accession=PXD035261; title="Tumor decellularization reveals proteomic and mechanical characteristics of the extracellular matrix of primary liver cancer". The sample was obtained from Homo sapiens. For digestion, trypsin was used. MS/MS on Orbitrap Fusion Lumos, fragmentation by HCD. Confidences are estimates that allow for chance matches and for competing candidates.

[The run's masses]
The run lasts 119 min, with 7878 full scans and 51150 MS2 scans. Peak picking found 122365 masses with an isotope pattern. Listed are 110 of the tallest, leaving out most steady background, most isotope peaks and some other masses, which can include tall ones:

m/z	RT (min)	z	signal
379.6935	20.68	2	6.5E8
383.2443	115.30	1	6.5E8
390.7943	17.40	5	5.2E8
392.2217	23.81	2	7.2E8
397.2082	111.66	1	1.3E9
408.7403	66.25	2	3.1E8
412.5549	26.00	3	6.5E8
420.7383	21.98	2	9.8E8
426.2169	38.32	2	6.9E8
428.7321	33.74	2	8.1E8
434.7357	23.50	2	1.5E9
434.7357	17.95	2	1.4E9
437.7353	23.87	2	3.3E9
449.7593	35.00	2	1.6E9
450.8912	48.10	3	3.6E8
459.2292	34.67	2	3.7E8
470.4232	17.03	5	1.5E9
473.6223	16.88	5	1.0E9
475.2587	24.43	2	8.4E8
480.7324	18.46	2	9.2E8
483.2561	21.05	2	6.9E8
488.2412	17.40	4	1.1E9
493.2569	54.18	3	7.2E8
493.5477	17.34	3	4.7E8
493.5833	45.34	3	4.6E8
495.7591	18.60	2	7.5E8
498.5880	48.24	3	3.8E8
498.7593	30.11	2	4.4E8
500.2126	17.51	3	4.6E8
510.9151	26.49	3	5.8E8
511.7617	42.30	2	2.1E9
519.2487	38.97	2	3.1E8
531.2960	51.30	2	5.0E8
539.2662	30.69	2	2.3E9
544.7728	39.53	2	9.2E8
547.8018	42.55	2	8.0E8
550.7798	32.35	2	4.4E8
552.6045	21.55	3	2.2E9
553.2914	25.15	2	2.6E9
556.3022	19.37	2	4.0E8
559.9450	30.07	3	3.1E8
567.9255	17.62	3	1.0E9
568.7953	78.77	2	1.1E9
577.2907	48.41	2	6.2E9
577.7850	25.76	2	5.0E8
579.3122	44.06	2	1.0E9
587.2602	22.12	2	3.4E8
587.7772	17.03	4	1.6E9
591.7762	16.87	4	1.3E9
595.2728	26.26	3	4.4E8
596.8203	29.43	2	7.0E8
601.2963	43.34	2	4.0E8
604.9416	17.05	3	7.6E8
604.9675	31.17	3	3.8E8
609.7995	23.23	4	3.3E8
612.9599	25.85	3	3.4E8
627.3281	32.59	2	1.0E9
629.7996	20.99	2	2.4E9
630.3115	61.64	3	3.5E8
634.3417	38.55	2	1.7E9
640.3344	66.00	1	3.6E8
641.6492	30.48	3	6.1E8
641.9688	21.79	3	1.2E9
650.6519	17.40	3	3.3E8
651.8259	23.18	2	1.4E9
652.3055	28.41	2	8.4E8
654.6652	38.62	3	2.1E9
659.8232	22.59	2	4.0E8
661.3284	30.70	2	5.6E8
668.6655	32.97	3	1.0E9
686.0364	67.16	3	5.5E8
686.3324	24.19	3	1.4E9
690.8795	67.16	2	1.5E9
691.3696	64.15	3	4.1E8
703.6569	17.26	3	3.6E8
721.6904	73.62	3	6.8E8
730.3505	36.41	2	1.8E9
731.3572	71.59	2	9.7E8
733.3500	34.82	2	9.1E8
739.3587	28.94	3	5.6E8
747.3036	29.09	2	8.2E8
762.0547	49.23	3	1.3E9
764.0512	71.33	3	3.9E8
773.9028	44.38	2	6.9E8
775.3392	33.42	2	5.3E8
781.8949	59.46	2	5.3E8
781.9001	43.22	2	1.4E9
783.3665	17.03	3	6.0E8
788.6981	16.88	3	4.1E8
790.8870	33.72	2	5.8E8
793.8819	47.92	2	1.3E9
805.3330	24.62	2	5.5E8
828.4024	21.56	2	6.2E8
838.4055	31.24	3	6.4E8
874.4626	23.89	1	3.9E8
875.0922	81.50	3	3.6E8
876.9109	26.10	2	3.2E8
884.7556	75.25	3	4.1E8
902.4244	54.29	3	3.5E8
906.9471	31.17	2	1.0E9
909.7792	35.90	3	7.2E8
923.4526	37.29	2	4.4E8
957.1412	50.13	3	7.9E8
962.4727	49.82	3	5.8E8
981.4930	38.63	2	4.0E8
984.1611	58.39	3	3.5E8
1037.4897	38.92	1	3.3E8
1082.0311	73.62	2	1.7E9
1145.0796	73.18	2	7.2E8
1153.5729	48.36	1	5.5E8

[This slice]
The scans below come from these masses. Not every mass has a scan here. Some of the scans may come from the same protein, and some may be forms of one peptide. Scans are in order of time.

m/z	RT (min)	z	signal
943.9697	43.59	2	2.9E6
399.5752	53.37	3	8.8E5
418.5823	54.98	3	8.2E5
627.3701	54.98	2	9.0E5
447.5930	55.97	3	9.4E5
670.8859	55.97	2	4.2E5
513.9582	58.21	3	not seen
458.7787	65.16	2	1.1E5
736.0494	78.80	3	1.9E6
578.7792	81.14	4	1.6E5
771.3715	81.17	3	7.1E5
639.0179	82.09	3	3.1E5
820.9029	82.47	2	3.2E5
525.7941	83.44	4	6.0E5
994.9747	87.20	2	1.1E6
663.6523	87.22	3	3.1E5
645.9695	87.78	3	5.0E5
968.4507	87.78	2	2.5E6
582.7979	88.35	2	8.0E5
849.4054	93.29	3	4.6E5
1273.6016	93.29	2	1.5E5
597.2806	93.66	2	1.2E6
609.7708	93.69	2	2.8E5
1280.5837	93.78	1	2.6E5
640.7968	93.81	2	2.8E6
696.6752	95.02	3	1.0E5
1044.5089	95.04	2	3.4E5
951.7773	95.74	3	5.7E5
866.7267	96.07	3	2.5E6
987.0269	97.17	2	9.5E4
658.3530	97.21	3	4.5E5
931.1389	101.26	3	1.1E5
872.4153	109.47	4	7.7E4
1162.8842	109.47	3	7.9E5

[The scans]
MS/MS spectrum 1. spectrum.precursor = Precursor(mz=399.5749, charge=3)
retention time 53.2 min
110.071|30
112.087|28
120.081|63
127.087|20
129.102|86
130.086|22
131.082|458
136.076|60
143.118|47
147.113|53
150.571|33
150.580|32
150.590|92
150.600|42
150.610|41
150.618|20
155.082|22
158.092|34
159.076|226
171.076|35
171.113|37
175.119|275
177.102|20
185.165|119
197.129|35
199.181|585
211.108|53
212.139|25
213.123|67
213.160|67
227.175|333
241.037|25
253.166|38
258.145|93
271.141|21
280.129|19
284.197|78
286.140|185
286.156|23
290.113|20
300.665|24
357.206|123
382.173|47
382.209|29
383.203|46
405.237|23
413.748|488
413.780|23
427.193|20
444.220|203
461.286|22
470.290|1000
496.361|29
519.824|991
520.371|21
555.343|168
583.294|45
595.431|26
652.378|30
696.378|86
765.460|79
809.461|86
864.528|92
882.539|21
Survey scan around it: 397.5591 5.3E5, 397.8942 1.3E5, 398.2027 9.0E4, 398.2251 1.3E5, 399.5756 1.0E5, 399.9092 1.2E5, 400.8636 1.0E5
Proposed sequence: SAVLLLRPGDR (confidence 0.99)
Protein: Collagen alpha-1(VIII) chain (COL8A1, P27658)
Ion assignments: 112.087: imm(R-NH3), 127.087: internal-PG-CO, 131.082: a2, 143.118: internal-AV-CO, 155.082: internal-PG, 158.092: y1-NH3, 159.076: b2, 171.113: internal-AV, 175.119: y1, 185.165: internal-VL-CO, 199.181: internal-LL-CO, 213.160: internal-VL, 227.175: internal-LL, 258.145: b3, 284.197: internal-AVL, 300.665: y5(2+), 357.206: y6(2+), 405.237: y7-NH3(2+), 413.748: y7(2+), 427.193: y4-NH3, 444.220: y4, 461.286: y8-H2O(2+), 470.290: y8(2+), 496.361: internal-LLLR, 519.824: y9(2+), 555.343: y10(2+), 583.294: y5-NH3, 696.378: y6-NH3, 809.461: y7-NH3

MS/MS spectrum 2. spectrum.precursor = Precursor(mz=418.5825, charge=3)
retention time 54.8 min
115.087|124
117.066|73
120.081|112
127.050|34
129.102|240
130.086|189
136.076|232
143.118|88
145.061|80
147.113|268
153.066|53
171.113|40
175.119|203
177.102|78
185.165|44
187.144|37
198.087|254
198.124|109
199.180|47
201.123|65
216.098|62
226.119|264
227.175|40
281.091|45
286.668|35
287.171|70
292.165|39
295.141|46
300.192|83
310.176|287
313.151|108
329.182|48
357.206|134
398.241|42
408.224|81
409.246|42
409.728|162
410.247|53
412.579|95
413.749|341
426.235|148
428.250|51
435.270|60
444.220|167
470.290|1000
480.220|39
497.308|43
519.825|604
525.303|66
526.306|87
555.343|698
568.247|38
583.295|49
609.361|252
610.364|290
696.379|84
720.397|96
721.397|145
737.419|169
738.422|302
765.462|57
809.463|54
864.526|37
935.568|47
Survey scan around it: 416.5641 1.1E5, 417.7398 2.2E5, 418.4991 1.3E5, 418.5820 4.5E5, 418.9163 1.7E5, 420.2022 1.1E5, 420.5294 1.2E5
Relative to scan 1, this peptide measures about 57.02 Da heavier. Recurring here: scan 1's y1, y4, y6(2+), y7(2+), y8(2+), y9(2+) and y10(2+). Moved by the same mass: that scan's b2 to 216.098 (b3 here).
Proposed sequence: GSAVLLLRPGDR (confidence 0.99)
Protein: Collagen alpha-1(VIII) chain (COL8A1, P27658)
Ion assignments: 117.066: a2, 127.050: b2-H2O, 143.118: internal-AV-CO, 145.061: b2, 171.113: internal-AV, 175.119: y1, 198.087: b3-H2O, 199.180: internal-LL-CO, 216.098: b3, 227.175: internal-LL, 357.206: y6(2+), 412.579: precursor-H2O(3+), 413.749: y7(2+), 428.250: b5, 444.220: y4, 470.290: y8(2+), 519.825: y9(2+), 555.343: y10(2+), 583.295: y5-NH3, 696.379: y6-NH3, 809.463: y7-NH3

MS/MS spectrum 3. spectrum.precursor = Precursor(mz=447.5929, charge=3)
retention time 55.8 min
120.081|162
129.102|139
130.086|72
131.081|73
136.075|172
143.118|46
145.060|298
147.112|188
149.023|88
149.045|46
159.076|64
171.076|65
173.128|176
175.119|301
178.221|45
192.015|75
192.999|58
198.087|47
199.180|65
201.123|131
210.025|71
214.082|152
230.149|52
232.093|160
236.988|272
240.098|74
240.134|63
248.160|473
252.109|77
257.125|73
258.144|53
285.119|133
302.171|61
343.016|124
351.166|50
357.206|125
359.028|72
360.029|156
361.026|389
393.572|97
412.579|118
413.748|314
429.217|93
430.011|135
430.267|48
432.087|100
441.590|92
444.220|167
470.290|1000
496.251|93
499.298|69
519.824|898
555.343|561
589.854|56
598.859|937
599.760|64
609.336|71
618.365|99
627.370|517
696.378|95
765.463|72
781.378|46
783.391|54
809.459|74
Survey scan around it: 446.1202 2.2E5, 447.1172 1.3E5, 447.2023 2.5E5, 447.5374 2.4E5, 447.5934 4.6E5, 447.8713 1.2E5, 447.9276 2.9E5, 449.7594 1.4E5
Relative to scan 2, this peptide measures about 87.03 Da heavier. Shared peaks include scan 2's y1, y4, y6(2+), y7(2+), y8(2+), y9(2+) and y10(2+). Shifted by that mass: scan 2's b2 to 232.093 (b3 here).
Proposed sequence: SGSAVLLLRPGDR (confidence 0.99)
Protein: Collagen alpha-1(VIII) chain (COL8A1, P27658)
Ion assignments: 131.081: internal-SA-CO, 145.060: b2, 159.076: internal-SA, 175.119: y1, 214.082: b3-H2O, 232.093: b3, 240.134: internal-SAV-H2O, 258.144: internal-SAV, 285.119: b4-H2O, 357.206: y6(2+), 413.748: y7(2+), 441.590: precursor-H2O(3+), 444.220: y4, 470.290: y8(2+), 519.824: y9(2+), 555.343: y10(2+), 589.854: y11-H2O(2+), 598.859: y11(2+), 618.365: y12-H2O(2+), 627.370: y12(2+), 696.378: y6-NH3, 809.459: y7-NH3

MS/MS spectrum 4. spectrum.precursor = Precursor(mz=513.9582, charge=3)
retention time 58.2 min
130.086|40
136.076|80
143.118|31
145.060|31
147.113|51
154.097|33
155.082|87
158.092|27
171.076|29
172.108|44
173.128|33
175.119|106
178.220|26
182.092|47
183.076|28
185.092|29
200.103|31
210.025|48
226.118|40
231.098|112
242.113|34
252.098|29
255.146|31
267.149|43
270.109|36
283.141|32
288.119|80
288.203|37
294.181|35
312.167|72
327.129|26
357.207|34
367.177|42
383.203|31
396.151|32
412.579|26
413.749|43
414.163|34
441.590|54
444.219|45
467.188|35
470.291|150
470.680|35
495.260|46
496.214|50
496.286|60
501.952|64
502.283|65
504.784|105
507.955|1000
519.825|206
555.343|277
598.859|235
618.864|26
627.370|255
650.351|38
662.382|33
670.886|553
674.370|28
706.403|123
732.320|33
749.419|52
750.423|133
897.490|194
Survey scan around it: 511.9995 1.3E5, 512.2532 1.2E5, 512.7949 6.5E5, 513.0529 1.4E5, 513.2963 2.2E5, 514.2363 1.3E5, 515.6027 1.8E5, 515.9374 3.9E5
Compared with scan 3, this peptide measures about 199.10 Da heavier. The peaks in common include that scan's y4, y6(2+), y7(2+), y8(2+), y9(2+), y10(2+), y11(2+) and y12(2+).
Proposed sequence: QASGSAVLLLRPGDR (confidence 0.99)
Protein: Collagen alpha-1(VIII) chain (COL8A1, P27658)
Ion assignments: 145.060: internal-SG, 155.082: internal-PG, 158.092: y1-NH3, 172.108: a2, 175.119: y1, 182.092: b2-H2O, 183.076: b2-NH3, 200.103: b2, 270.109: b3-NH3, 327.129: b4-NH3, 357.207: y6(2+), 413.749: y7(2+), 414.163: b5-NH3, 444.219: y4, 470.291: y8(2+), 507.955: precursor-H2O(3+), 519.825: y9(2+), 555.343: y10(2+), 598.859: y11(2+), 627.370: y12(2+), 670.886: y13(2+), 674.370: b14-H2O(2+), 706.403: y14(2+)

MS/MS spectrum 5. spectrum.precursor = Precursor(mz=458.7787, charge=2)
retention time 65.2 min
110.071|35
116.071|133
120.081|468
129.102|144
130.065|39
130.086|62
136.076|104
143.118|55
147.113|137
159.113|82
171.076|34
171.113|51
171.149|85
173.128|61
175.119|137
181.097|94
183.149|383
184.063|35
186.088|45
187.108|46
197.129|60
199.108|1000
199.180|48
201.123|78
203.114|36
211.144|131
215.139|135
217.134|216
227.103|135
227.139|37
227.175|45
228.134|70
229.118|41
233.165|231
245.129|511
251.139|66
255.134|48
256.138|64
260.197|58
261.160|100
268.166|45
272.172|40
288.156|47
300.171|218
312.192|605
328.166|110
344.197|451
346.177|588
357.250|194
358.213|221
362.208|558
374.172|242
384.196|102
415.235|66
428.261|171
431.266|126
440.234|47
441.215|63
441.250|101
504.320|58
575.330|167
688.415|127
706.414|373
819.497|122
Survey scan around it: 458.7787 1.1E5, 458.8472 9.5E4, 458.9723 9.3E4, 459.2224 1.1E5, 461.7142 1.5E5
Proposed sequence: PITTFPLK (confidence 0.99)
Protein: Collagen alpha-1(XIV) chain (COL14A1, Q05707)
Ion assignments: 120.081: imm(F), 129.102: y1-H2O, 130.086: y1-NH3, 147.113: y1, 183.149: a2, 211.144: b2, 260.197: y2, 312.192: b3, 328.166: internal-TFP-H2O, 346.177: internal-TFP, 357.250: y3, 358.213: internal-FPL, 504.320: y4, 706.414: y6, 819.497: y7

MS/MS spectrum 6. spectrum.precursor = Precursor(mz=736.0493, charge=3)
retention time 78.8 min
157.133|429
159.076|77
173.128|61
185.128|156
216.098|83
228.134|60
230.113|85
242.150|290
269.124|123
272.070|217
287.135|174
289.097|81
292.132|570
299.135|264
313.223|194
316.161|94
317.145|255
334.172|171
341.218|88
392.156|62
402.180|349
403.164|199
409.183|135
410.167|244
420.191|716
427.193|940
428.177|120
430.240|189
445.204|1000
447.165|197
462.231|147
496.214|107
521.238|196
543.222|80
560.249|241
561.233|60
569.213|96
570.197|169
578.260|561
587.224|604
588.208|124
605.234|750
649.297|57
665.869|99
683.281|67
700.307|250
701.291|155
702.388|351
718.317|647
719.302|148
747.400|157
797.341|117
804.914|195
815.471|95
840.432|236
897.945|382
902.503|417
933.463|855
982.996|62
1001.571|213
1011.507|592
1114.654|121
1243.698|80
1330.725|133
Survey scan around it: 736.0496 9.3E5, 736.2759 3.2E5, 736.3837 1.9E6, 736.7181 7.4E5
Proposed sequence: AIGVADADYSELVSIGSKPSAR (confidence 0.99)
Protein: Collagen alpha-1(XIV) chain (COL14A1, Q05707)
Ion assignments: 157.133: a2, 185.128: b2, 228.134: internal-GVA, 242.150: b3, 313.223: a4, 316.161: y3-NH3, 341.218: b4, 430.240: y4, 665.869: y13(2+), 702.388: y7, 747.400: y14(2+), 804.914: y15(2+), 815.471: y8, 840.432: y16(2+), 897.945: y17(2+), 902.503: y9, 933.463: y18(2+), 982.996: y19(2+), 1001.571: y10, 1011.507: y20(2+), 1114.654: y11, 1243.698: y12, 1330.725: y13

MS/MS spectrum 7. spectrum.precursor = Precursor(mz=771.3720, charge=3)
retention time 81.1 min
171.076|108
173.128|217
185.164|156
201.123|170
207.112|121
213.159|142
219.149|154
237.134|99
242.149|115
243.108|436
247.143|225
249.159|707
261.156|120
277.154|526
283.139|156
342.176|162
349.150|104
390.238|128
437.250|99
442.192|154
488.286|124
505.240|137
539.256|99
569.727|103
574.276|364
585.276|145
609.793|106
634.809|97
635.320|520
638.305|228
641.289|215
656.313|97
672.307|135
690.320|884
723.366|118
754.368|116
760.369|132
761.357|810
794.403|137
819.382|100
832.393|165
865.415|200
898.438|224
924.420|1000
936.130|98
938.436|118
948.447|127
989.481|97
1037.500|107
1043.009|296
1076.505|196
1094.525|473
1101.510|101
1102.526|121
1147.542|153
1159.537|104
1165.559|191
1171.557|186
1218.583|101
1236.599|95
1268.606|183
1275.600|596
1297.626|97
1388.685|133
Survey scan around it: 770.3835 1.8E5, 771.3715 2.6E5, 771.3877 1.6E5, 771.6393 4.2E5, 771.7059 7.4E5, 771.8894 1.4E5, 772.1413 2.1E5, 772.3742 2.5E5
Proposed sequence: VFLQM(ox)PSEQAAGLYAGQYVHS (confidence 0.99)
Protein: Collagen alpha-1(VIII) chain (COL8A1, P27658)
Ion assignments: 219.149: a2, 237.134: internal-VH, 242.149: internal-LQ, 243.108: y2, 247.143: b2, 249.159: internal-LY-CO, 277.154: internal-LY, 342.176: y3, 349.150: internal-GQY, 442.192: internal-PSEQ, 488.286: b4, 505.240: y4, 539.256: y10-NH3(2+), 574.276: y11-H2O(2+), 609.793: y12-H2O(2+), 635.320: b5, 672.307: y6-H2O, 690.320: y6, 761.357: y7, 924.420: y8, 948.447: b8, 1037.500: y9, 1076.505: b9, 1094.525: y10, 1147.542: b10, 1165.559: y11, 1218.583: b11, 1236.599: y12, 1275.600: b12, 1388.685: b13

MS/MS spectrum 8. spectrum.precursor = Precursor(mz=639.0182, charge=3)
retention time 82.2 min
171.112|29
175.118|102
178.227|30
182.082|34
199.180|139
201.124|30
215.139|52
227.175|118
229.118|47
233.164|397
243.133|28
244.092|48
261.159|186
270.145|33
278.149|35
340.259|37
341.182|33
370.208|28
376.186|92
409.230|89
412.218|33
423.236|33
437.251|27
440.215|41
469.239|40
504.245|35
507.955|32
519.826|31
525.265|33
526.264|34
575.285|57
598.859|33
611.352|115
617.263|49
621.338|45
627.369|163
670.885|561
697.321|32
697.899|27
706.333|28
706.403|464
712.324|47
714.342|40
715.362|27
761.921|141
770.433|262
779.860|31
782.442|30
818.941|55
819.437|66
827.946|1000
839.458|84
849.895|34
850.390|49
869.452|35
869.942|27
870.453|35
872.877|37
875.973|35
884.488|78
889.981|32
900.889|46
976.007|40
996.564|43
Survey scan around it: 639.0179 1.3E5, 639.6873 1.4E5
Compared with scan 4, this peptide measures about 375.18 Da heavier. Recurring here: that scan's y1, y9(2+), y11(2+), y12(2+), y13(2+) and y14(2+). Moved by the same mass: scan 4's b2 to 575.285 (b5 here).
Proposed sequence: FLDQASGSAVLLLRPGDR (confidence 0.99)
Protein: Collagen alpha-1(VIII) chain (COL8A1, P27658)
Ion assignments: 171.112: internal-AV, 175.118: y1, 199.180: internal-LL-CO, 201.124: internal-LD-CO, 227.175: internal-LL, 229.118: internal-LD, 233.164: a2, 244.092: internal-DQ, 261.159: b2, 340.259: internal-LLL, 376.186: b3, 504.245: b4, 519.826: y9(2+), 575.285: b5, 598.859: y11(2+), 627.369: y12(2+), 670.885: y13(2+), 706.403: y14(2+), 761.921: y15-NH3(2+), 770.433: y15(2+), 818.941: y16-H2O(2+), 819.437: y16-NH3(2+), 827.946: y16(2+), 875.973: y17-NH3(2+), 884.488: y17(2+)

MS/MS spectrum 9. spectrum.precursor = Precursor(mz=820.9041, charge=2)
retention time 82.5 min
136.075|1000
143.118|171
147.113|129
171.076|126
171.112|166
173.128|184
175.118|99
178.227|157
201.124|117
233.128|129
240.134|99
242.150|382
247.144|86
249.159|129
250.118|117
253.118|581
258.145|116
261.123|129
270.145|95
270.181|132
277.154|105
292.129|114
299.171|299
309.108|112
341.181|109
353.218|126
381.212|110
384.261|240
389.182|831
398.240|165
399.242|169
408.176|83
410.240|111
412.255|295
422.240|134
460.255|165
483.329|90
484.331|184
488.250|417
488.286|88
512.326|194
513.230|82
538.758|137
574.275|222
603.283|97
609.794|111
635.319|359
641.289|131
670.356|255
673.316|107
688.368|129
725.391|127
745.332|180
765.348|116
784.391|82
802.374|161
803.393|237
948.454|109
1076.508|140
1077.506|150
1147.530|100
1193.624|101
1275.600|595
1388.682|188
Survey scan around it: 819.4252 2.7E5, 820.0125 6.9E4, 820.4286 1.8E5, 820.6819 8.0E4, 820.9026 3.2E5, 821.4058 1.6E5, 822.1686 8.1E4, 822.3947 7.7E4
Against scan 7, the neutral mass is about 671.30 Da lighter. The peaks in common include that scan's b2, b4, b5, b8, b9, b10, b12 and b13. Shifted by that mass: scan 7's y8 to 253.118 (y2 here).
Proposed sequence: VFLQM(ox)PSEQAAGLYA (confidence 0.99)
Protein: Collagen alpha-1(VIII) chain (COL8A1, P27658)
Ion assignments: 136.075: imm(Y), 242.150: internal-AGL, 247.144: b2, 253.118: y2, 389.182: internal-LQM(ox), 488.286: b4, 513.230: internal-PSEQA, 635.319: b5, 802.374: b7-NH3, 948.454: b8, 1076.508: b9, 1077.506: b9 iso1, 1147.530: b10, 1275.600: b12, 1388.682: b13

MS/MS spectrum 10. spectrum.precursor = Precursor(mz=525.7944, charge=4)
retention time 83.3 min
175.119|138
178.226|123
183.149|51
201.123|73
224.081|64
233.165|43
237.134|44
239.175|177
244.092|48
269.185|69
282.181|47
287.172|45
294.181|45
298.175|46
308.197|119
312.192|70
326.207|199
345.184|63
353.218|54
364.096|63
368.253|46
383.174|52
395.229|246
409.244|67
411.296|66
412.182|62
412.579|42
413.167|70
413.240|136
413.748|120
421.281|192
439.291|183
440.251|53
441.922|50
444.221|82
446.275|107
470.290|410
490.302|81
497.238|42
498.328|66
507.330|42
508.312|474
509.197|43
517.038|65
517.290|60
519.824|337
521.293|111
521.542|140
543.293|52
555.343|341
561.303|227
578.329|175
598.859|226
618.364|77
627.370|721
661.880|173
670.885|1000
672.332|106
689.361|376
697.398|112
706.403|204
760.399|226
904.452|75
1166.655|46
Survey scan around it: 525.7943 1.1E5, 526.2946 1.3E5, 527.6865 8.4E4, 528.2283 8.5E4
Compared with scan 8, this peptide measures about 185.12 Da heavier. Shared peaks include that scan's y1, y9(2+), y11(2+), y12(2+), y13(2+) and y14(2+). Moved by the same mass: scan 8's b2 to 446.275 (b4 here), b3 to 561.303 (b5 here), b4 to 689.361 (b6 here), b5 to 760.399 (b7 here).
Proposed sequence: KGFLDQASGSAVLLLRPGDR (confidence 0.99)
Protein: Collagen alpha-1(VIII) chain (COL8A1, P27658)
Ion assignments: 175.119: y1, 244.092: internal-DQ, 345.184: b6(2+), 413.748: y7(2+), 444.221: y4, 446.275: b4, 470.290: y8(2+), 519.824: y9(2+), 521.293: precursor-H2O(4+), 521.542: precursor-NH3(4+), 543.293: b5-H2O, 555.343: y10(2+), 561.303: b5, 598.859: y11(2+), 618.364: y12-H2O(2+), 627.370: y12(2+), 661.880: y13-H2O(2+), 670.885: y13(2+), 672.332: b6-NH3, 689.361: b6, 697.398: y14-H2O(2+), 706.403: y14(2+), 760.399: b7, 904.452: b9

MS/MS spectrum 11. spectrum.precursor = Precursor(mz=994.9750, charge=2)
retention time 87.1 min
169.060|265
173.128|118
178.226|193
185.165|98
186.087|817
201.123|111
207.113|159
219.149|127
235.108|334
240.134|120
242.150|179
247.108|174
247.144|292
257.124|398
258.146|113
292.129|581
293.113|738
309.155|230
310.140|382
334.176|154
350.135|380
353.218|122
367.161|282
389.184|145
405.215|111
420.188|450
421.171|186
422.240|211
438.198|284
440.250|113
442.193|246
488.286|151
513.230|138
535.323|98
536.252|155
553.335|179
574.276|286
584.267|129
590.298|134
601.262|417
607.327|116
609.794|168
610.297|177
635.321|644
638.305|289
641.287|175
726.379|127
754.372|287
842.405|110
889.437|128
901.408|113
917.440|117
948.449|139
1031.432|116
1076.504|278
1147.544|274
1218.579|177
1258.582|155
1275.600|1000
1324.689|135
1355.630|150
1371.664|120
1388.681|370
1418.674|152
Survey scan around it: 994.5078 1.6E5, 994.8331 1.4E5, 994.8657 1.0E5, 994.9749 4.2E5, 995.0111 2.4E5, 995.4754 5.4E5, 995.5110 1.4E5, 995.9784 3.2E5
Compared with scan 7, the neutral mass is about 323.16 Da lighter. Recurring here: that scan's b4, b5, b8, b9, b10, b11, b12 and b13. Moved by the same mass: scan 7's y6 to 367.161 (y3 here), y7 to 438.198 (y4 here), y8 to 601.262 (y5 here), y11 to 842.405 (y8 here).
Proposed sequence: VFLQM(ox)PSEQAAGLYAGQY (confidence 0.99)
Protein: Collagen alpha-1(VIII) chain (COL8A1, P27658)
Ion assignments: 186.087: internal-GQ, 207.113: internal-YA-CO, 219.149: a2, 235.108: internal-YA, 242.150: internal-LQ, 247.144: b2, 257.124: internal-AGQ, 292.129: y2-H2O, 293.113: y2-NH3, 310.140: y2, 334.176: internal-GLY, 350.135: y3-NH3, 367.161: y3, 389.184: internal-LQM(ox), 405.215: internal-AGLY, 420.188: y4-H2O, 421.171: y4-NH3, 438.198: y4, 442.193: internal-PSEQ, 488.286: b4, 513.230: internal-PSEQA, 536.252: internal-FLQM(ox), 584.267: internal-PSEQAA, 601.262: y5, 607.327: a5, 635.321: b5, 842.405: y8, 948.449: b8, 1076.504: b9, 1147.544: b10, 1218.579: b11, 1258.582: b12-NH3, 1275.600: b12, 1324.689: b13-CH4SO, 1371.664: b13-NH3, 1388.681: b13

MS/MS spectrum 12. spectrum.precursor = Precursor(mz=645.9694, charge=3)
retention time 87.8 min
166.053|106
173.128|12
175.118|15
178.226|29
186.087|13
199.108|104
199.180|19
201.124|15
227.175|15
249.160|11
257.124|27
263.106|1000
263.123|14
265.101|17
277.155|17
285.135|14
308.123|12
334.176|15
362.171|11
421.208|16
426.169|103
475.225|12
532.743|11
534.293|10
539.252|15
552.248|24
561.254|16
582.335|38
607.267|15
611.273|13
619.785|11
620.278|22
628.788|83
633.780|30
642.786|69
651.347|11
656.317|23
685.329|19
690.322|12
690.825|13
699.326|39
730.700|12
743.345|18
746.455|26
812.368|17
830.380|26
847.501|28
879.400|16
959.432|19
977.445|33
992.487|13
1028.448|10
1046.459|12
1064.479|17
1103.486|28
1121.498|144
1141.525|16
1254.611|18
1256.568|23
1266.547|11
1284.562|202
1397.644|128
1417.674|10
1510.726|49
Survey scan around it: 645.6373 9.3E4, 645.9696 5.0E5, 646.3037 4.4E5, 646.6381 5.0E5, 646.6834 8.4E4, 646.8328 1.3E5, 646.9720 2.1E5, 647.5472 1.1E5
Proposed sequence: AGQYVHSSFSGYLLYPM(ox) (confidence 0.98)
Protein: Collagen alpha-1(VIII) chain (COL8A1, P27658)
Ion assignments: 166.053: y1, 186.087: internal-GQ, 199.108: y2-CH4SO, 199.180: internal-LL-CO, 227.175: internal-LL, 249.160: internal-YL-CO, 257.124: b3, 263.106: y2, 277.155: internal-YL, 308.123: internal-SGY, 334.176: internal-GYL, 362.171: y3-CH4SO, 421.208: internal-SGYL, 426.169: y3, 532.743: b10(2+), 539.252: y4, 552.248: b11-H2O(2+), 561.254: b11(2+), 633.780: b12-H2O(2+), 642.786: b12(2+), 656.317: b6, 690.322: b13-H2O(2+), 690.825: b13-H2O(2+) iso1, 699.326: b13(2+), 743.345: b7, 812.368: b8-H2O, 830.380: b8, 959.432: b9-H2O, 977.445: b9, 1046.459: b10-H2O, 1064.479: b10, 1103.486: b11-H2O, 1121.498: b11, 1256.568: a12, 1266.547: b12-H2O, 1284.562: b12, 1397.644: b13, 1510.726: b14

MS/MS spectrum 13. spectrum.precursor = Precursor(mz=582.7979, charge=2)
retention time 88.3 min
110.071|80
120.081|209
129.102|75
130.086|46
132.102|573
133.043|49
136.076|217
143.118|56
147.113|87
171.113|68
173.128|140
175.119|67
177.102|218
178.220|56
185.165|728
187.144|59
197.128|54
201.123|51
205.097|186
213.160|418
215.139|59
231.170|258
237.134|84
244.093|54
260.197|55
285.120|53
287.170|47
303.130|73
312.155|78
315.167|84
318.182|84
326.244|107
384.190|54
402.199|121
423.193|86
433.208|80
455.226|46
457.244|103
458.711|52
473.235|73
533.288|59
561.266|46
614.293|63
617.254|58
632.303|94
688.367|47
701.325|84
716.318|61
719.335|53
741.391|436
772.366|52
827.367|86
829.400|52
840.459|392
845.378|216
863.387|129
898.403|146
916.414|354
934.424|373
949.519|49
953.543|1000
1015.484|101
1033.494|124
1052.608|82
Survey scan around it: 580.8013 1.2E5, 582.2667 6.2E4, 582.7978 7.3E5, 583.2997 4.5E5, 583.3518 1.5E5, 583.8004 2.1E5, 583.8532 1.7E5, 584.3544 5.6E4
Proposed sequence: GFLDQASGSAVL (confidence 0.99)
Protein: Collagen alpha-1(VIII) chain (COL8A1, P27658)
Ion assignments: 120.081: imm(F), 132.102: y1, 177.102: a2, 205.097: b2, 213.160: y2-H2O, 231.170: y2, 303.130: internal-ASGS, 315.167: internal-GSAV, 318.182: b3, 433.208: b4, 533.288: y6, 561.266: b5, 614.293: b6-H2O, 632.303: b6, 701.325: b7-H2O, 719.335: b7, 829.400: y9-H2O, 845.378: b9-H2O, 863.387: b9, 916.414: b10-H2O, 934.424: b10, 1015.484: b11-H2O, 1033.494: b11

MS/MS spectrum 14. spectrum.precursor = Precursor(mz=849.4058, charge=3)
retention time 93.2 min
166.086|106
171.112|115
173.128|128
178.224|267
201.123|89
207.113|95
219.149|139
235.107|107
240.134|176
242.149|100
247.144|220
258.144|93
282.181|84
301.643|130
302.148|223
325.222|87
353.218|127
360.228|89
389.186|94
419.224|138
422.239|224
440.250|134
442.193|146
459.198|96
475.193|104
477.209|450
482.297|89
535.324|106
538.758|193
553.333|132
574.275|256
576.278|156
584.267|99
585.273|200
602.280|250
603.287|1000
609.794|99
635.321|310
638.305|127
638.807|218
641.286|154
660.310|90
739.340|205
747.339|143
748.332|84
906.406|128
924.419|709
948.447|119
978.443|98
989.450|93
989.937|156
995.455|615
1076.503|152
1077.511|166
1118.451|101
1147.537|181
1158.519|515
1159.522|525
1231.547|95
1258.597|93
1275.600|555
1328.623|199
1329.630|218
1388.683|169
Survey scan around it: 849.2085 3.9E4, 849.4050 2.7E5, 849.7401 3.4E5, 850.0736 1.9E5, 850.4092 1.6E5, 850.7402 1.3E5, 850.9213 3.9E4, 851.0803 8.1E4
Compared with scan 7, the neutral mass is about 234.10 Da heavier. The peaks in common include that scan's b2, b5, b8, b9, b10, b12 and b13. Moved by the same mass: that scan's y2 to 477.209 (y4 here), y3 to 576.278 (y5 here), y4 to 739.340 (y6 here), y6 to 924.419 (y8 here), y7 to 995.455 (y9 here).
Proposed sequence: VFLQM(ox)PSEQAAGLYAGQYVHSSF (confidence 0.98)
Protein: Collagen alpha-1(VIII) chain (COL8A1, P27658)
Ion assignments: 166.086: y1, 171.112: internal-GL, 219.149: a2, 235.107: y2-H2O, 242.149: internal-LQ, 247.144: b2, 360.228: b3, 389.186: internal-LQM(ox), 442.193: internal-PSEQ, 459.198: y4-H2O, 477.209: y4, 576.278: y5, 584.267: internal-PSEQAA, 635.321: b5, 739.340: y6, 906.406: y8-H2O, 924.419: y8, 948.447: b8, 995.455: y9, 1076.503: b9, 1077.511: b9 iso1, 1147.537: b10, 1158.519: y10, 1159.522: y10 iso1, 1275.600: b12, 1328.623: y12, 1329.630: y12 iso1, 1388.683: b13

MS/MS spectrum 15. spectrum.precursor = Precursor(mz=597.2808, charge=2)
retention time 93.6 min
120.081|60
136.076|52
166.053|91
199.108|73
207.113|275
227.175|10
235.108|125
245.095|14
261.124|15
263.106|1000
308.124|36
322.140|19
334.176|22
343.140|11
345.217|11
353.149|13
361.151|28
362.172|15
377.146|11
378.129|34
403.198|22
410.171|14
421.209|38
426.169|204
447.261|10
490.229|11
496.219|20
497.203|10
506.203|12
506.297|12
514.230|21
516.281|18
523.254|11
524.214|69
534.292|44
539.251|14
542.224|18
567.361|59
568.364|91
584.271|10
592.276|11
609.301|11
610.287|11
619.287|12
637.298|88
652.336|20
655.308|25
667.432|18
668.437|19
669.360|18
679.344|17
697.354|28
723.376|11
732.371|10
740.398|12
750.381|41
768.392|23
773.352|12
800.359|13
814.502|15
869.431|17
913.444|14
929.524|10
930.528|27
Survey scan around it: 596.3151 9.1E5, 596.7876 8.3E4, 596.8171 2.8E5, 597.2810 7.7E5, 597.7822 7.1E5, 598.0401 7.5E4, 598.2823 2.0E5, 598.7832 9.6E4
Compared with scan 12, the neutral mass is about 742.34 Da lighter. Recurring here: that scan's y1, y2, y3 and y4. Shifted by that mass: scan 12's b9 to 235.108 (b2 here), b10 to 322.140 (b3 here), b12 to 542.224 (b5 here), b13 to 655.308 (b6 here), b14 to 768.392 (b7 here).
Proposed sequence: SFSGYLLYPM(ox) (confidence 0.95)
Protein: Collagen alpha-1(VIII) chain (COL8A1, P27658)
Ion assignments: 120.081: imm(F), 136.076: imm(Y), 166.053: y1, 199.108: y2-CH4SO, 207.113: a2, 227.175: internal-LL, 235.108: b2, 245.095: y2-H2O, 261.124: internal-YP, 263.106: y2, 308.124: internal-SGY, 322.140: b3, 334.176: internal-GYL, 361.151: b4-H2O, 362.172: y3-CH4SO, 421.209: internal-SGYL, 426.169: y3, 447.261: internal-GYLL, 514.230: a5, 524.214: b5-H2O, 539.251: y4, 542.224: b5, 637.298: b6-H2O, 652.336: y5, 655.308: b6, 740.398: a7, 750.381: b7-H2O, 768.392: b7, 913.444: b8-H2O

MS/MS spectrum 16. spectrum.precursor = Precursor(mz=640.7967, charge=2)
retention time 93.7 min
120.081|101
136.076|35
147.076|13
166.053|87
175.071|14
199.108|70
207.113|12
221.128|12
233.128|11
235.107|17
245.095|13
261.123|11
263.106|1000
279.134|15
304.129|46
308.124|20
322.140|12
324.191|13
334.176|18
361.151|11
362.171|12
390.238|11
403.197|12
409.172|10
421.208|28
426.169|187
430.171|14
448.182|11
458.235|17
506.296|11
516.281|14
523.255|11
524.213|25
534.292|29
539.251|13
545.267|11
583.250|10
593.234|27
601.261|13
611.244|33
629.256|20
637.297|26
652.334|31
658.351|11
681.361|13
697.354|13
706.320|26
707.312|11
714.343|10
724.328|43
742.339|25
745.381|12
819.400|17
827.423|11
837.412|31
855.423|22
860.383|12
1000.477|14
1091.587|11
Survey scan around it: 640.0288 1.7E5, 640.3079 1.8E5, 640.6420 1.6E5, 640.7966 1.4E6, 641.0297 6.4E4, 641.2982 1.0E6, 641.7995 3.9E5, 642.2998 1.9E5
Against scan 15, the neutral mass is about 87.03 Da heavier. The peaks in common include scan 15's y1, y2, y3, y4 and y5. Shifted by that mass: that scan's b2 to 322.140 (b3 here), b3 to 409.172 (b4 here), b5 to 629.256 (b6 here), b6 to 742.339 (b7 here), b7 to 855.423 (b8 here).
Proposed sequence: SSFSGYLLYPM(ox) (confidence 0.98)
Protein: Collagen alpha-1(VIII) chain (COL8A1, P27658)
Ion assignments: 120.081: imm(F), 136.076: imm(Y), 147.076: a2, 166.053: y1, 175.071: b2, 199.108: y2-CH4SO, 207.113: internal-SF-CO, 233.128: internal-YP-CO, 235.107: internal-SF, 245.095: y2-H2O, 261.123: internal-YP, 263.106: y2, 304.129: b3-H2O, 308.124: internal-SGY, 322.140: b3, 334.176: internal-GYL, 362.171: y3-CH4SO, 390.238: internal-YLL, 409.172: b4, 421.208: internal-SGYL, 426.169: y3, 448.182: b5-H2O, 539.251: y4, 601.261: a6, 611.244: b6-H2O, 629.256: b6, 652.334: y5, 714.343: a7, 724.328: b7-H2O, 742.339: b7, 827.423: a8, 837.412: b8-H2O, 855.423: b8, 1000.477: b9-H2O

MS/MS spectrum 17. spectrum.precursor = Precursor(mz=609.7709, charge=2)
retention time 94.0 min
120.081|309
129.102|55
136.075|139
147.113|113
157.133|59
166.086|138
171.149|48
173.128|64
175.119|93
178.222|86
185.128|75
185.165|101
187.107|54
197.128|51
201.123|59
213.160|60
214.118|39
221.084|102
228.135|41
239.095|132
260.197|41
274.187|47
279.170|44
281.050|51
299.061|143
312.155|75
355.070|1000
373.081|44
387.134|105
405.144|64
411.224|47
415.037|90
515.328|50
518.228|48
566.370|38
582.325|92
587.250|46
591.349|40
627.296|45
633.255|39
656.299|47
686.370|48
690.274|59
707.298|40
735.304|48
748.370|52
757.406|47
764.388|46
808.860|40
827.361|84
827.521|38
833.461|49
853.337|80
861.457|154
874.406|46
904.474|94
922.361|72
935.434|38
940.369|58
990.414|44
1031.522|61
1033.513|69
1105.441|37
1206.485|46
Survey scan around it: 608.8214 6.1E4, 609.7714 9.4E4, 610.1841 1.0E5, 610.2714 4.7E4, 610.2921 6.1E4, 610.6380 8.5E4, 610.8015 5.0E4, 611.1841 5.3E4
Proposed sequence: EM(ox)QLDGYSIF (confidence 0.99)
Protein: Collagen alpha-1(XIV) chain (COL14A1, Q05707)
Ion assignments: 120.081: imm(F), 136.075: imm(Y), 166.086: y1, 279.170: y2, 387.134: b3-H2O, 405.144: b3, 518.228: b4, 633.255: b5, 690.274: b6, 853.337: b7, 922.361: b8-H2O, 940.369: b8

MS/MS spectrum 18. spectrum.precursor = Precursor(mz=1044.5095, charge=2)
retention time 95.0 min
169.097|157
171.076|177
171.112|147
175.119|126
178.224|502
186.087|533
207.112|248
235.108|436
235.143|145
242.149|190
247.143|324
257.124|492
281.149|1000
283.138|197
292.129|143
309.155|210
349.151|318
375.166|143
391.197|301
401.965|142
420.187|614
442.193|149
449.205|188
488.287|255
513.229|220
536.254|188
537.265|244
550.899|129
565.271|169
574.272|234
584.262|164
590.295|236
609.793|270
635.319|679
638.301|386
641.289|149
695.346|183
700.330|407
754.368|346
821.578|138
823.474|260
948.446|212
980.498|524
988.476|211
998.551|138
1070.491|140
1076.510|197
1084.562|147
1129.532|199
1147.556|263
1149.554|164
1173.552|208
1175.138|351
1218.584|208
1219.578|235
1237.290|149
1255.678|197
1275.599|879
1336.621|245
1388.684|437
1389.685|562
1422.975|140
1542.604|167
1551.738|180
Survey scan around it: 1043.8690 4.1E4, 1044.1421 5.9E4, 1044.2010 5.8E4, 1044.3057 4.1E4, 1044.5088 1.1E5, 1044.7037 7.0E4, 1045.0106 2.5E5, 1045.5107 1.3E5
Compared with scan 11, the neutral mass is about 99.07 Da heavier. The peaks in common include that scan's b4, b5, b8, b9, b10, b11, b12 and b13. Moved by the same mass: scan 11's y4 to 537.265 (y5 here), y5 to 700.330 (y6 here).
Proposed sequence: VFLQM(ox)PSEQAAGLYAGQYV (confidence 0.99)
Protein: Collagen alpha-1(VIII) chain (COL8A1, P27658)
Ion assignments: 242.149: internal-AGL, 247.143: b2, 257.124: internal-AGQ, 281.149: y2, 292.129: internal-YAG, 349.151: internal-GQY, 391.197: y3-H2O, 420.187: internal-YAGQ, 442.193: internal-PSEQ, 449.205: y4-NH3, 488.287: b4, 513.229: internal-PSEQA, 536.254: internal-FLQM(ox), 537.265: y5, 584.262: internal-PSEQAA, 635.319: b5, 700.330: y6, 948.446: b8, 1076.510: b9, 1129.532: b10-H2O, 1147.556: b10, 1218.584: b11, 1219.578: b11 iso1, 1275.599: b12, 1388.684: b13, 1389.685: b13 iso1, 1551.738: b14

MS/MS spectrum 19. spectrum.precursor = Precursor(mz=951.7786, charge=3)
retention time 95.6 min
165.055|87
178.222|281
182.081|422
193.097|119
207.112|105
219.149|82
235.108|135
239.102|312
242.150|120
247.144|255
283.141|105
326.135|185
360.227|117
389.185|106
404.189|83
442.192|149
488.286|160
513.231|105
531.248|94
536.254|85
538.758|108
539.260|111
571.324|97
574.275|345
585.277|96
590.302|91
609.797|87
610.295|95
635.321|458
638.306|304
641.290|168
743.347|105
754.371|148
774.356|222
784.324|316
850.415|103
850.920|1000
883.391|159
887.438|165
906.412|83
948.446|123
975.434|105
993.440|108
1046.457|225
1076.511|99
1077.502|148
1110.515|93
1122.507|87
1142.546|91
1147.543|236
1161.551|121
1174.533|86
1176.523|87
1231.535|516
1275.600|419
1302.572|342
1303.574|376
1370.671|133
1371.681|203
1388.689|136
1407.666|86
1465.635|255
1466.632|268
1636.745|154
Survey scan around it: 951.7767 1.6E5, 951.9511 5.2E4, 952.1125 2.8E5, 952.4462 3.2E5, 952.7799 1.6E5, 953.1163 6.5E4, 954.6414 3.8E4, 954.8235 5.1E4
Against scan 14, this peptide measures about 307.12 Da heavier. Shared peaks include that scan's b2, b3, b5, b8, b9, b10, b12 and b13. Moved by the same mass: that scan's y4 to 784.324 (y7 here), y5 to 883.391 (y8 here), y6 to 1046.457 (y9 here), y8 to 1231.535 (y11 here), y9 to 1302.572 (y12 here).
Proposed sequence: VFLQM(ox)PSEQAAGLYAGQYVHSSFSGY (confidence 0.98)
Protein: Collagen alpha-1(VIII) chain (COL8A1, P27658)
Ion assignments: 182.081: y1, 207.112: internal-YA-CO, 219.149: a2, 235.108: internal-YA, 239.102: y2, 242.150: internal-LQ, 247.144: b2, 326.135: y3, 360.227: b3, 389.185: internal-LQM(ox), 442.192: internal-PSEQ, 488.286: b4, 513.231: internal-PSEQA, 536.254: internal-FLQM(ox), 571.324: b5-CH4SO, 635.321: b5, 784.324: y7, 883.391: y8, 948.446: b8, 1046.457: y9, 1076.511: b9, 1147.543: b10, 1231.535: y11, 1275.600: b12, 1302.572: y12, 1303.574: y12 iso1, 1370.671: b13-H2O, 1371.681: b13-H2O iso1, 1388.689: b13, 1465.635: y13, 1466.632: y13 iso1

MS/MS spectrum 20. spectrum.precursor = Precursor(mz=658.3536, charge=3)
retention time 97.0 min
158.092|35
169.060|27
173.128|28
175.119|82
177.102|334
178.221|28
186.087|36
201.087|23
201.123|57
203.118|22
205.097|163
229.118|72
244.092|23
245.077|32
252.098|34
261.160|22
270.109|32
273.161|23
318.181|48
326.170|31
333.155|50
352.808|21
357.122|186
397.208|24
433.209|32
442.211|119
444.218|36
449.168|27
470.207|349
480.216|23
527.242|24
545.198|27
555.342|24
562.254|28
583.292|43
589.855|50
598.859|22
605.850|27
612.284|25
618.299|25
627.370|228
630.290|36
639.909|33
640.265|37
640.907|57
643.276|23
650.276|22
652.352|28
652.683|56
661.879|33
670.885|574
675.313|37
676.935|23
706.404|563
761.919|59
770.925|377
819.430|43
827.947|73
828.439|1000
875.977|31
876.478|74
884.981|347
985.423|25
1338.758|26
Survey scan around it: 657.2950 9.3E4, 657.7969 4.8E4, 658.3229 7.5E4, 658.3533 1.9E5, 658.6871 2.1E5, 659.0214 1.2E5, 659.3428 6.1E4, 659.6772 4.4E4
Relative to scan 8, the neutral mass is about 58.01 Da heavier. Shared peaks include that scan's y1, y11(2+), y12(2+), y13(2+) and y14(2+). Moved by the same mass: that scan's b4 to 562.254 (b5 here).
Proposed sequence: GFLDQ(deam)ASGSAVLLLRPGDR (confidence 0.99)
Protein: Collagen alpha-1(VIII) chain (COL8A1, P27658)
Ion assignments: 158.092: y1-NH3, 175.119: y1, 177.102: a2, 201.087: internal-Q(deam)A, 201.123: internal-LD-CO, 205.097: b2, 229.118: internal-LD, 245.077: internal-DQ(deam), 261.160: internal-FL, 270.109: internal-PGD, 318.181: b3, 433.209: b4, 444.218: y4, 555.342: y10(2+), 562.254: b5, 583.292: y5-NH3, 589.855: y11-H2O(2+), 598.859: y11(2+), 627.370: y12(2+), 652.352: precursor-H2O(3+), 652.683: precursor-NH3(3+), 661.879: y13-H2O(2+), 670.885: y13(2+), 706.404: y14(2+), 761.919: y15-H2O(2+), 770.925: y15(2+), 819.430: y16-H2O(2+), 828.439: y16(2+), 875.977: y17-H2O(2+), 884.981: y17(2+)

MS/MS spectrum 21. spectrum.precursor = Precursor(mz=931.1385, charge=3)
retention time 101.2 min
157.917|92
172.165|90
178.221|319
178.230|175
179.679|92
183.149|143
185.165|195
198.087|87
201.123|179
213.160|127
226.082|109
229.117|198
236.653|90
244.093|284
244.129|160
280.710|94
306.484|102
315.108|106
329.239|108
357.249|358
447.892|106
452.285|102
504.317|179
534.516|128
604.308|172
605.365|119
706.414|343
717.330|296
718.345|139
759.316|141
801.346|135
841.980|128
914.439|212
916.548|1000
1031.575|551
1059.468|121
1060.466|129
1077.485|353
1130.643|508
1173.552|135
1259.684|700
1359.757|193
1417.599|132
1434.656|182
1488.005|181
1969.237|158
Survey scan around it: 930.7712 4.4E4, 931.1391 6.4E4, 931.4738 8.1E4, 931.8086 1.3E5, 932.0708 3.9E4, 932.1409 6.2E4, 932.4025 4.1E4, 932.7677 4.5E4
Against scan 5, this peptide measures about 1874.85 Da heavier. Recurring here: scan 5's y3, y4 and y6.
Proposed sequence: IVYNNADGTEINEVEVDPITTFPLK (confidence 0.90)
Protein: Collagen alpha-1(XIV) chain (COL14A1, Q05707)
Ion assignments: 185.165: a2, 201.123: internal-EV-CO, 213.160: b2, 226.082: internal-NE-H2O, 229.117: internal-EV, 244.093: internal-NE, 357.249: y3, 504.317: y4, 604.308: b5, 605.365: y5, 706.414: y6, 916.548: y8, 1031.575: y9, 1059.468: b10-H2O, 1060.466: b10-NH3, 1077.485: b10, 1130.643: y10, 1259.684: y11

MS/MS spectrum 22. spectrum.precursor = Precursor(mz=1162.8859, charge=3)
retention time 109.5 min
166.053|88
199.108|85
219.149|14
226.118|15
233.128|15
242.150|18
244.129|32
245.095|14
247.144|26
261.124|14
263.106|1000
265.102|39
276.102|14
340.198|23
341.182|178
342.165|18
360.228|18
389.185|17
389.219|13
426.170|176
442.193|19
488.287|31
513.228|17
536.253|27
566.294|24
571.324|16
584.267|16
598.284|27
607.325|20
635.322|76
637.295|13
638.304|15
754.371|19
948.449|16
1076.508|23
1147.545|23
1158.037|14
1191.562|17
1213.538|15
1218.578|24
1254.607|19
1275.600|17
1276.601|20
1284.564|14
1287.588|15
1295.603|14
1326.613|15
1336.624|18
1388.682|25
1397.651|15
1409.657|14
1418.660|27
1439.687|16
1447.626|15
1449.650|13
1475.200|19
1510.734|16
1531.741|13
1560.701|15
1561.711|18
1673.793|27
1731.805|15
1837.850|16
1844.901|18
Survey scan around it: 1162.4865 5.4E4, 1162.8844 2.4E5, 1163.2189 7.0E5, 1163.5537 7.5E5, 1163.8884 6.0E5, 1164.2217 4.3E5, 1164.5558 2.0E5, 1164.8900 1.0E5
Relative to scan 19, the neutral mass is about 633.32 Da heavier. Shared peaks include scan 19's b3, b4, b5, b8, b9, b10, b12 and b13.
Proposed sequence: VFLQM(ox)PSEQAAGLYAGQYVHSSFSGYLLYPM(ox) (confidence 0.90)
Protein: Collagen alpha-1(VIII) chain (COL8A1, P27658)
Ion assignments: 166.053: y1, 199.108: y2-CH4SO, 219.149: a2, 233.128: internal-YP-CO, 242.150: internal-LQ, 245.095: y2-H2O, 247.144: b2, 261.124: internal-YP, 263.106: y2, 276.102: internal-QM(ox), 360.228: b3, 389.185: internal-LQM(ox), 389.219: internal-FLQ, 426.170: y3, 442.193: internal-PSEQ, 488.287: b4, 513.228: internal-PSEQA, 536.253: internal-FLQM(ox), 571.324: b5-CH4SO, 584.267: internal-PSEQAA, 607.325: a5, 635.322: b5, 948.449: b8, 1076.508: b9, 1147.545: b10, 1218.578: b11, 1275.600: b12, 1276.601: b12 iso1, 1336.624: b25(2+), 1388.682: b13, 1409.657: b26-NH3(2+)

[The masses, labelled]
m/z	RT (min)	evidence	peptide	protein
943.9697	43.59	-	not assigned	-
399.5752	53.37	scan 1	SAVLLLRPGDR	COL8A1
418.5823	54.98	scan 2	GSAVLLLRPGDR	COL8A1
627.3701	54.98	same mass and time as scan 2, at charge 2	GSAVLLLRPGDR	COL8A1
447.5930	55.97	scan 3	SGSAVLLLRPGDR	COL8A1
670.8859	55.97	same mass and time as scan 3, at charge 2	SGSAVLLLRPGDR	COL8A1
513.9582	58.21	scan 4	QASGSAVLLLRPGDR	COL8A1
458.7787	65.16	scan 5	PITTFPLK	COL14A1
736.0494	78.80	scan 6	AIGVADADYSELVSIGSKPSAR	COL14A1
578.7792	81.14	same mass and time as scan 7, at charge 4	VFLQM(ox)PSEQAAGLYAGQYVHS	COL8A1
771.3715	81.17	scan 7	VFLQM(ox)PSEQAAGLYAGQYVHS	COL8A1
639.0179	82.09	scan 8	FLDQASGSAVLLLRPGDR	COL8A1
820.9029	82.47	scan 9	VFLQM(ox)PSEQAAGLYA	COL8A1
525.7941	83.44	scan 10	KGFLDQASGSAVLLLRPGDR	COL8A1
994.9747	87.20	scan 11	VFLQM(ox)PSEQAAGLYAGQY	COL8A1
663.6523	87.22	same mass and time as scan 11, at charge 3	VFLQM(ox)PSEQAAGLYAGQY	COL8A1
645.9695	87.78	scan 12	AGQYVHSSFSGYLLYPM(ox)	COL8A1
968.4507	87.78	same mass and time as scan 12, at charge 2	AGQYVHSSFSGYLLYPM(ox)	COL8A1
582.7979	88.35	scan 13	GFLDQASGSAVL	COL8A1
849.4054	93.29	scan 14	VFLQM(ox)PSEQAAGLYAGQYVHSSF	COL8A1
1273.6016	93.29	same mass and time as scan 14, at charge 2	VFLQM(ox)PSEQAAGLYAGQYVHSSF	COL8A1
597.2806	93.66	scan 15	SFSGYLLYPM(ox)	COL8A1
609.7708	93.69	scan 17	EM(ox)QLDGYSIF	COL14A1
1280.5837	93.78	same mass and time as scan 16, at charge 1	SSFSGYLLYPM(ox)	COL8A1
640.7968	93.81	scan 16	SSFSGYLLYPM(ox)	COL8A1
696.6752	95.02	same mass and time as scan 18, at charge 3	VFLQM(ox)PSEQAAGLYAGQYV	COL8A1
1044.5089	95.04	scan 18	VFLQM(ox)PSEQAAGLYAGQYV	COL8A1
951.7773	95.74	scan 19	VFLQM(ox)PSEQAAGLYAGQYVHSSFSGY	COL8A1
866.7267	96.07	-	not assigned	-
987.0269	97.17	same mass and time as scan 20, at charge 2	GFLDQ(deam)ASGSAVLLLRPGDR	COL8A1
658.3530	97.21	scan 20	GFLDQ(deam)ASGSAVLLLRPGDR	COL8A1
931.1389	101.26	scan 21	IVYNNADGTEINEVEVDPITTFPLK	COL14A1
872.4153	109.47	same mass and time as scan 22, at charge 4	VFLQM(ox)PSEQAAGLYAGQYVHSSFSGYLLYPM(ox)	COL8A1
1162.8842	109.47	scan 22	VFLQM(ox)PSEQAAGLYAGQYVHSSFSGYLLYPM(ox)	COL8A1

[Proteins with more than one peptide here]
- Scans 1, 2, 3, 4, 7, 8, 9, 10, 11, 12, 13, 14, 15, 16, 18, 19, 20 and 22: 18 peptides of Collagen alpha-1(VIII) chain (COL8A1, P27658). These scans cover residues 694-744 of its 744 residues.
- Scans 5, 6, 17 and 21: 4 peptides of Collagen alpha-1(XIV) chain (COL14A1, Q05707). These scans cover residues 567-591 and 1156-1187 of its 1796 residues.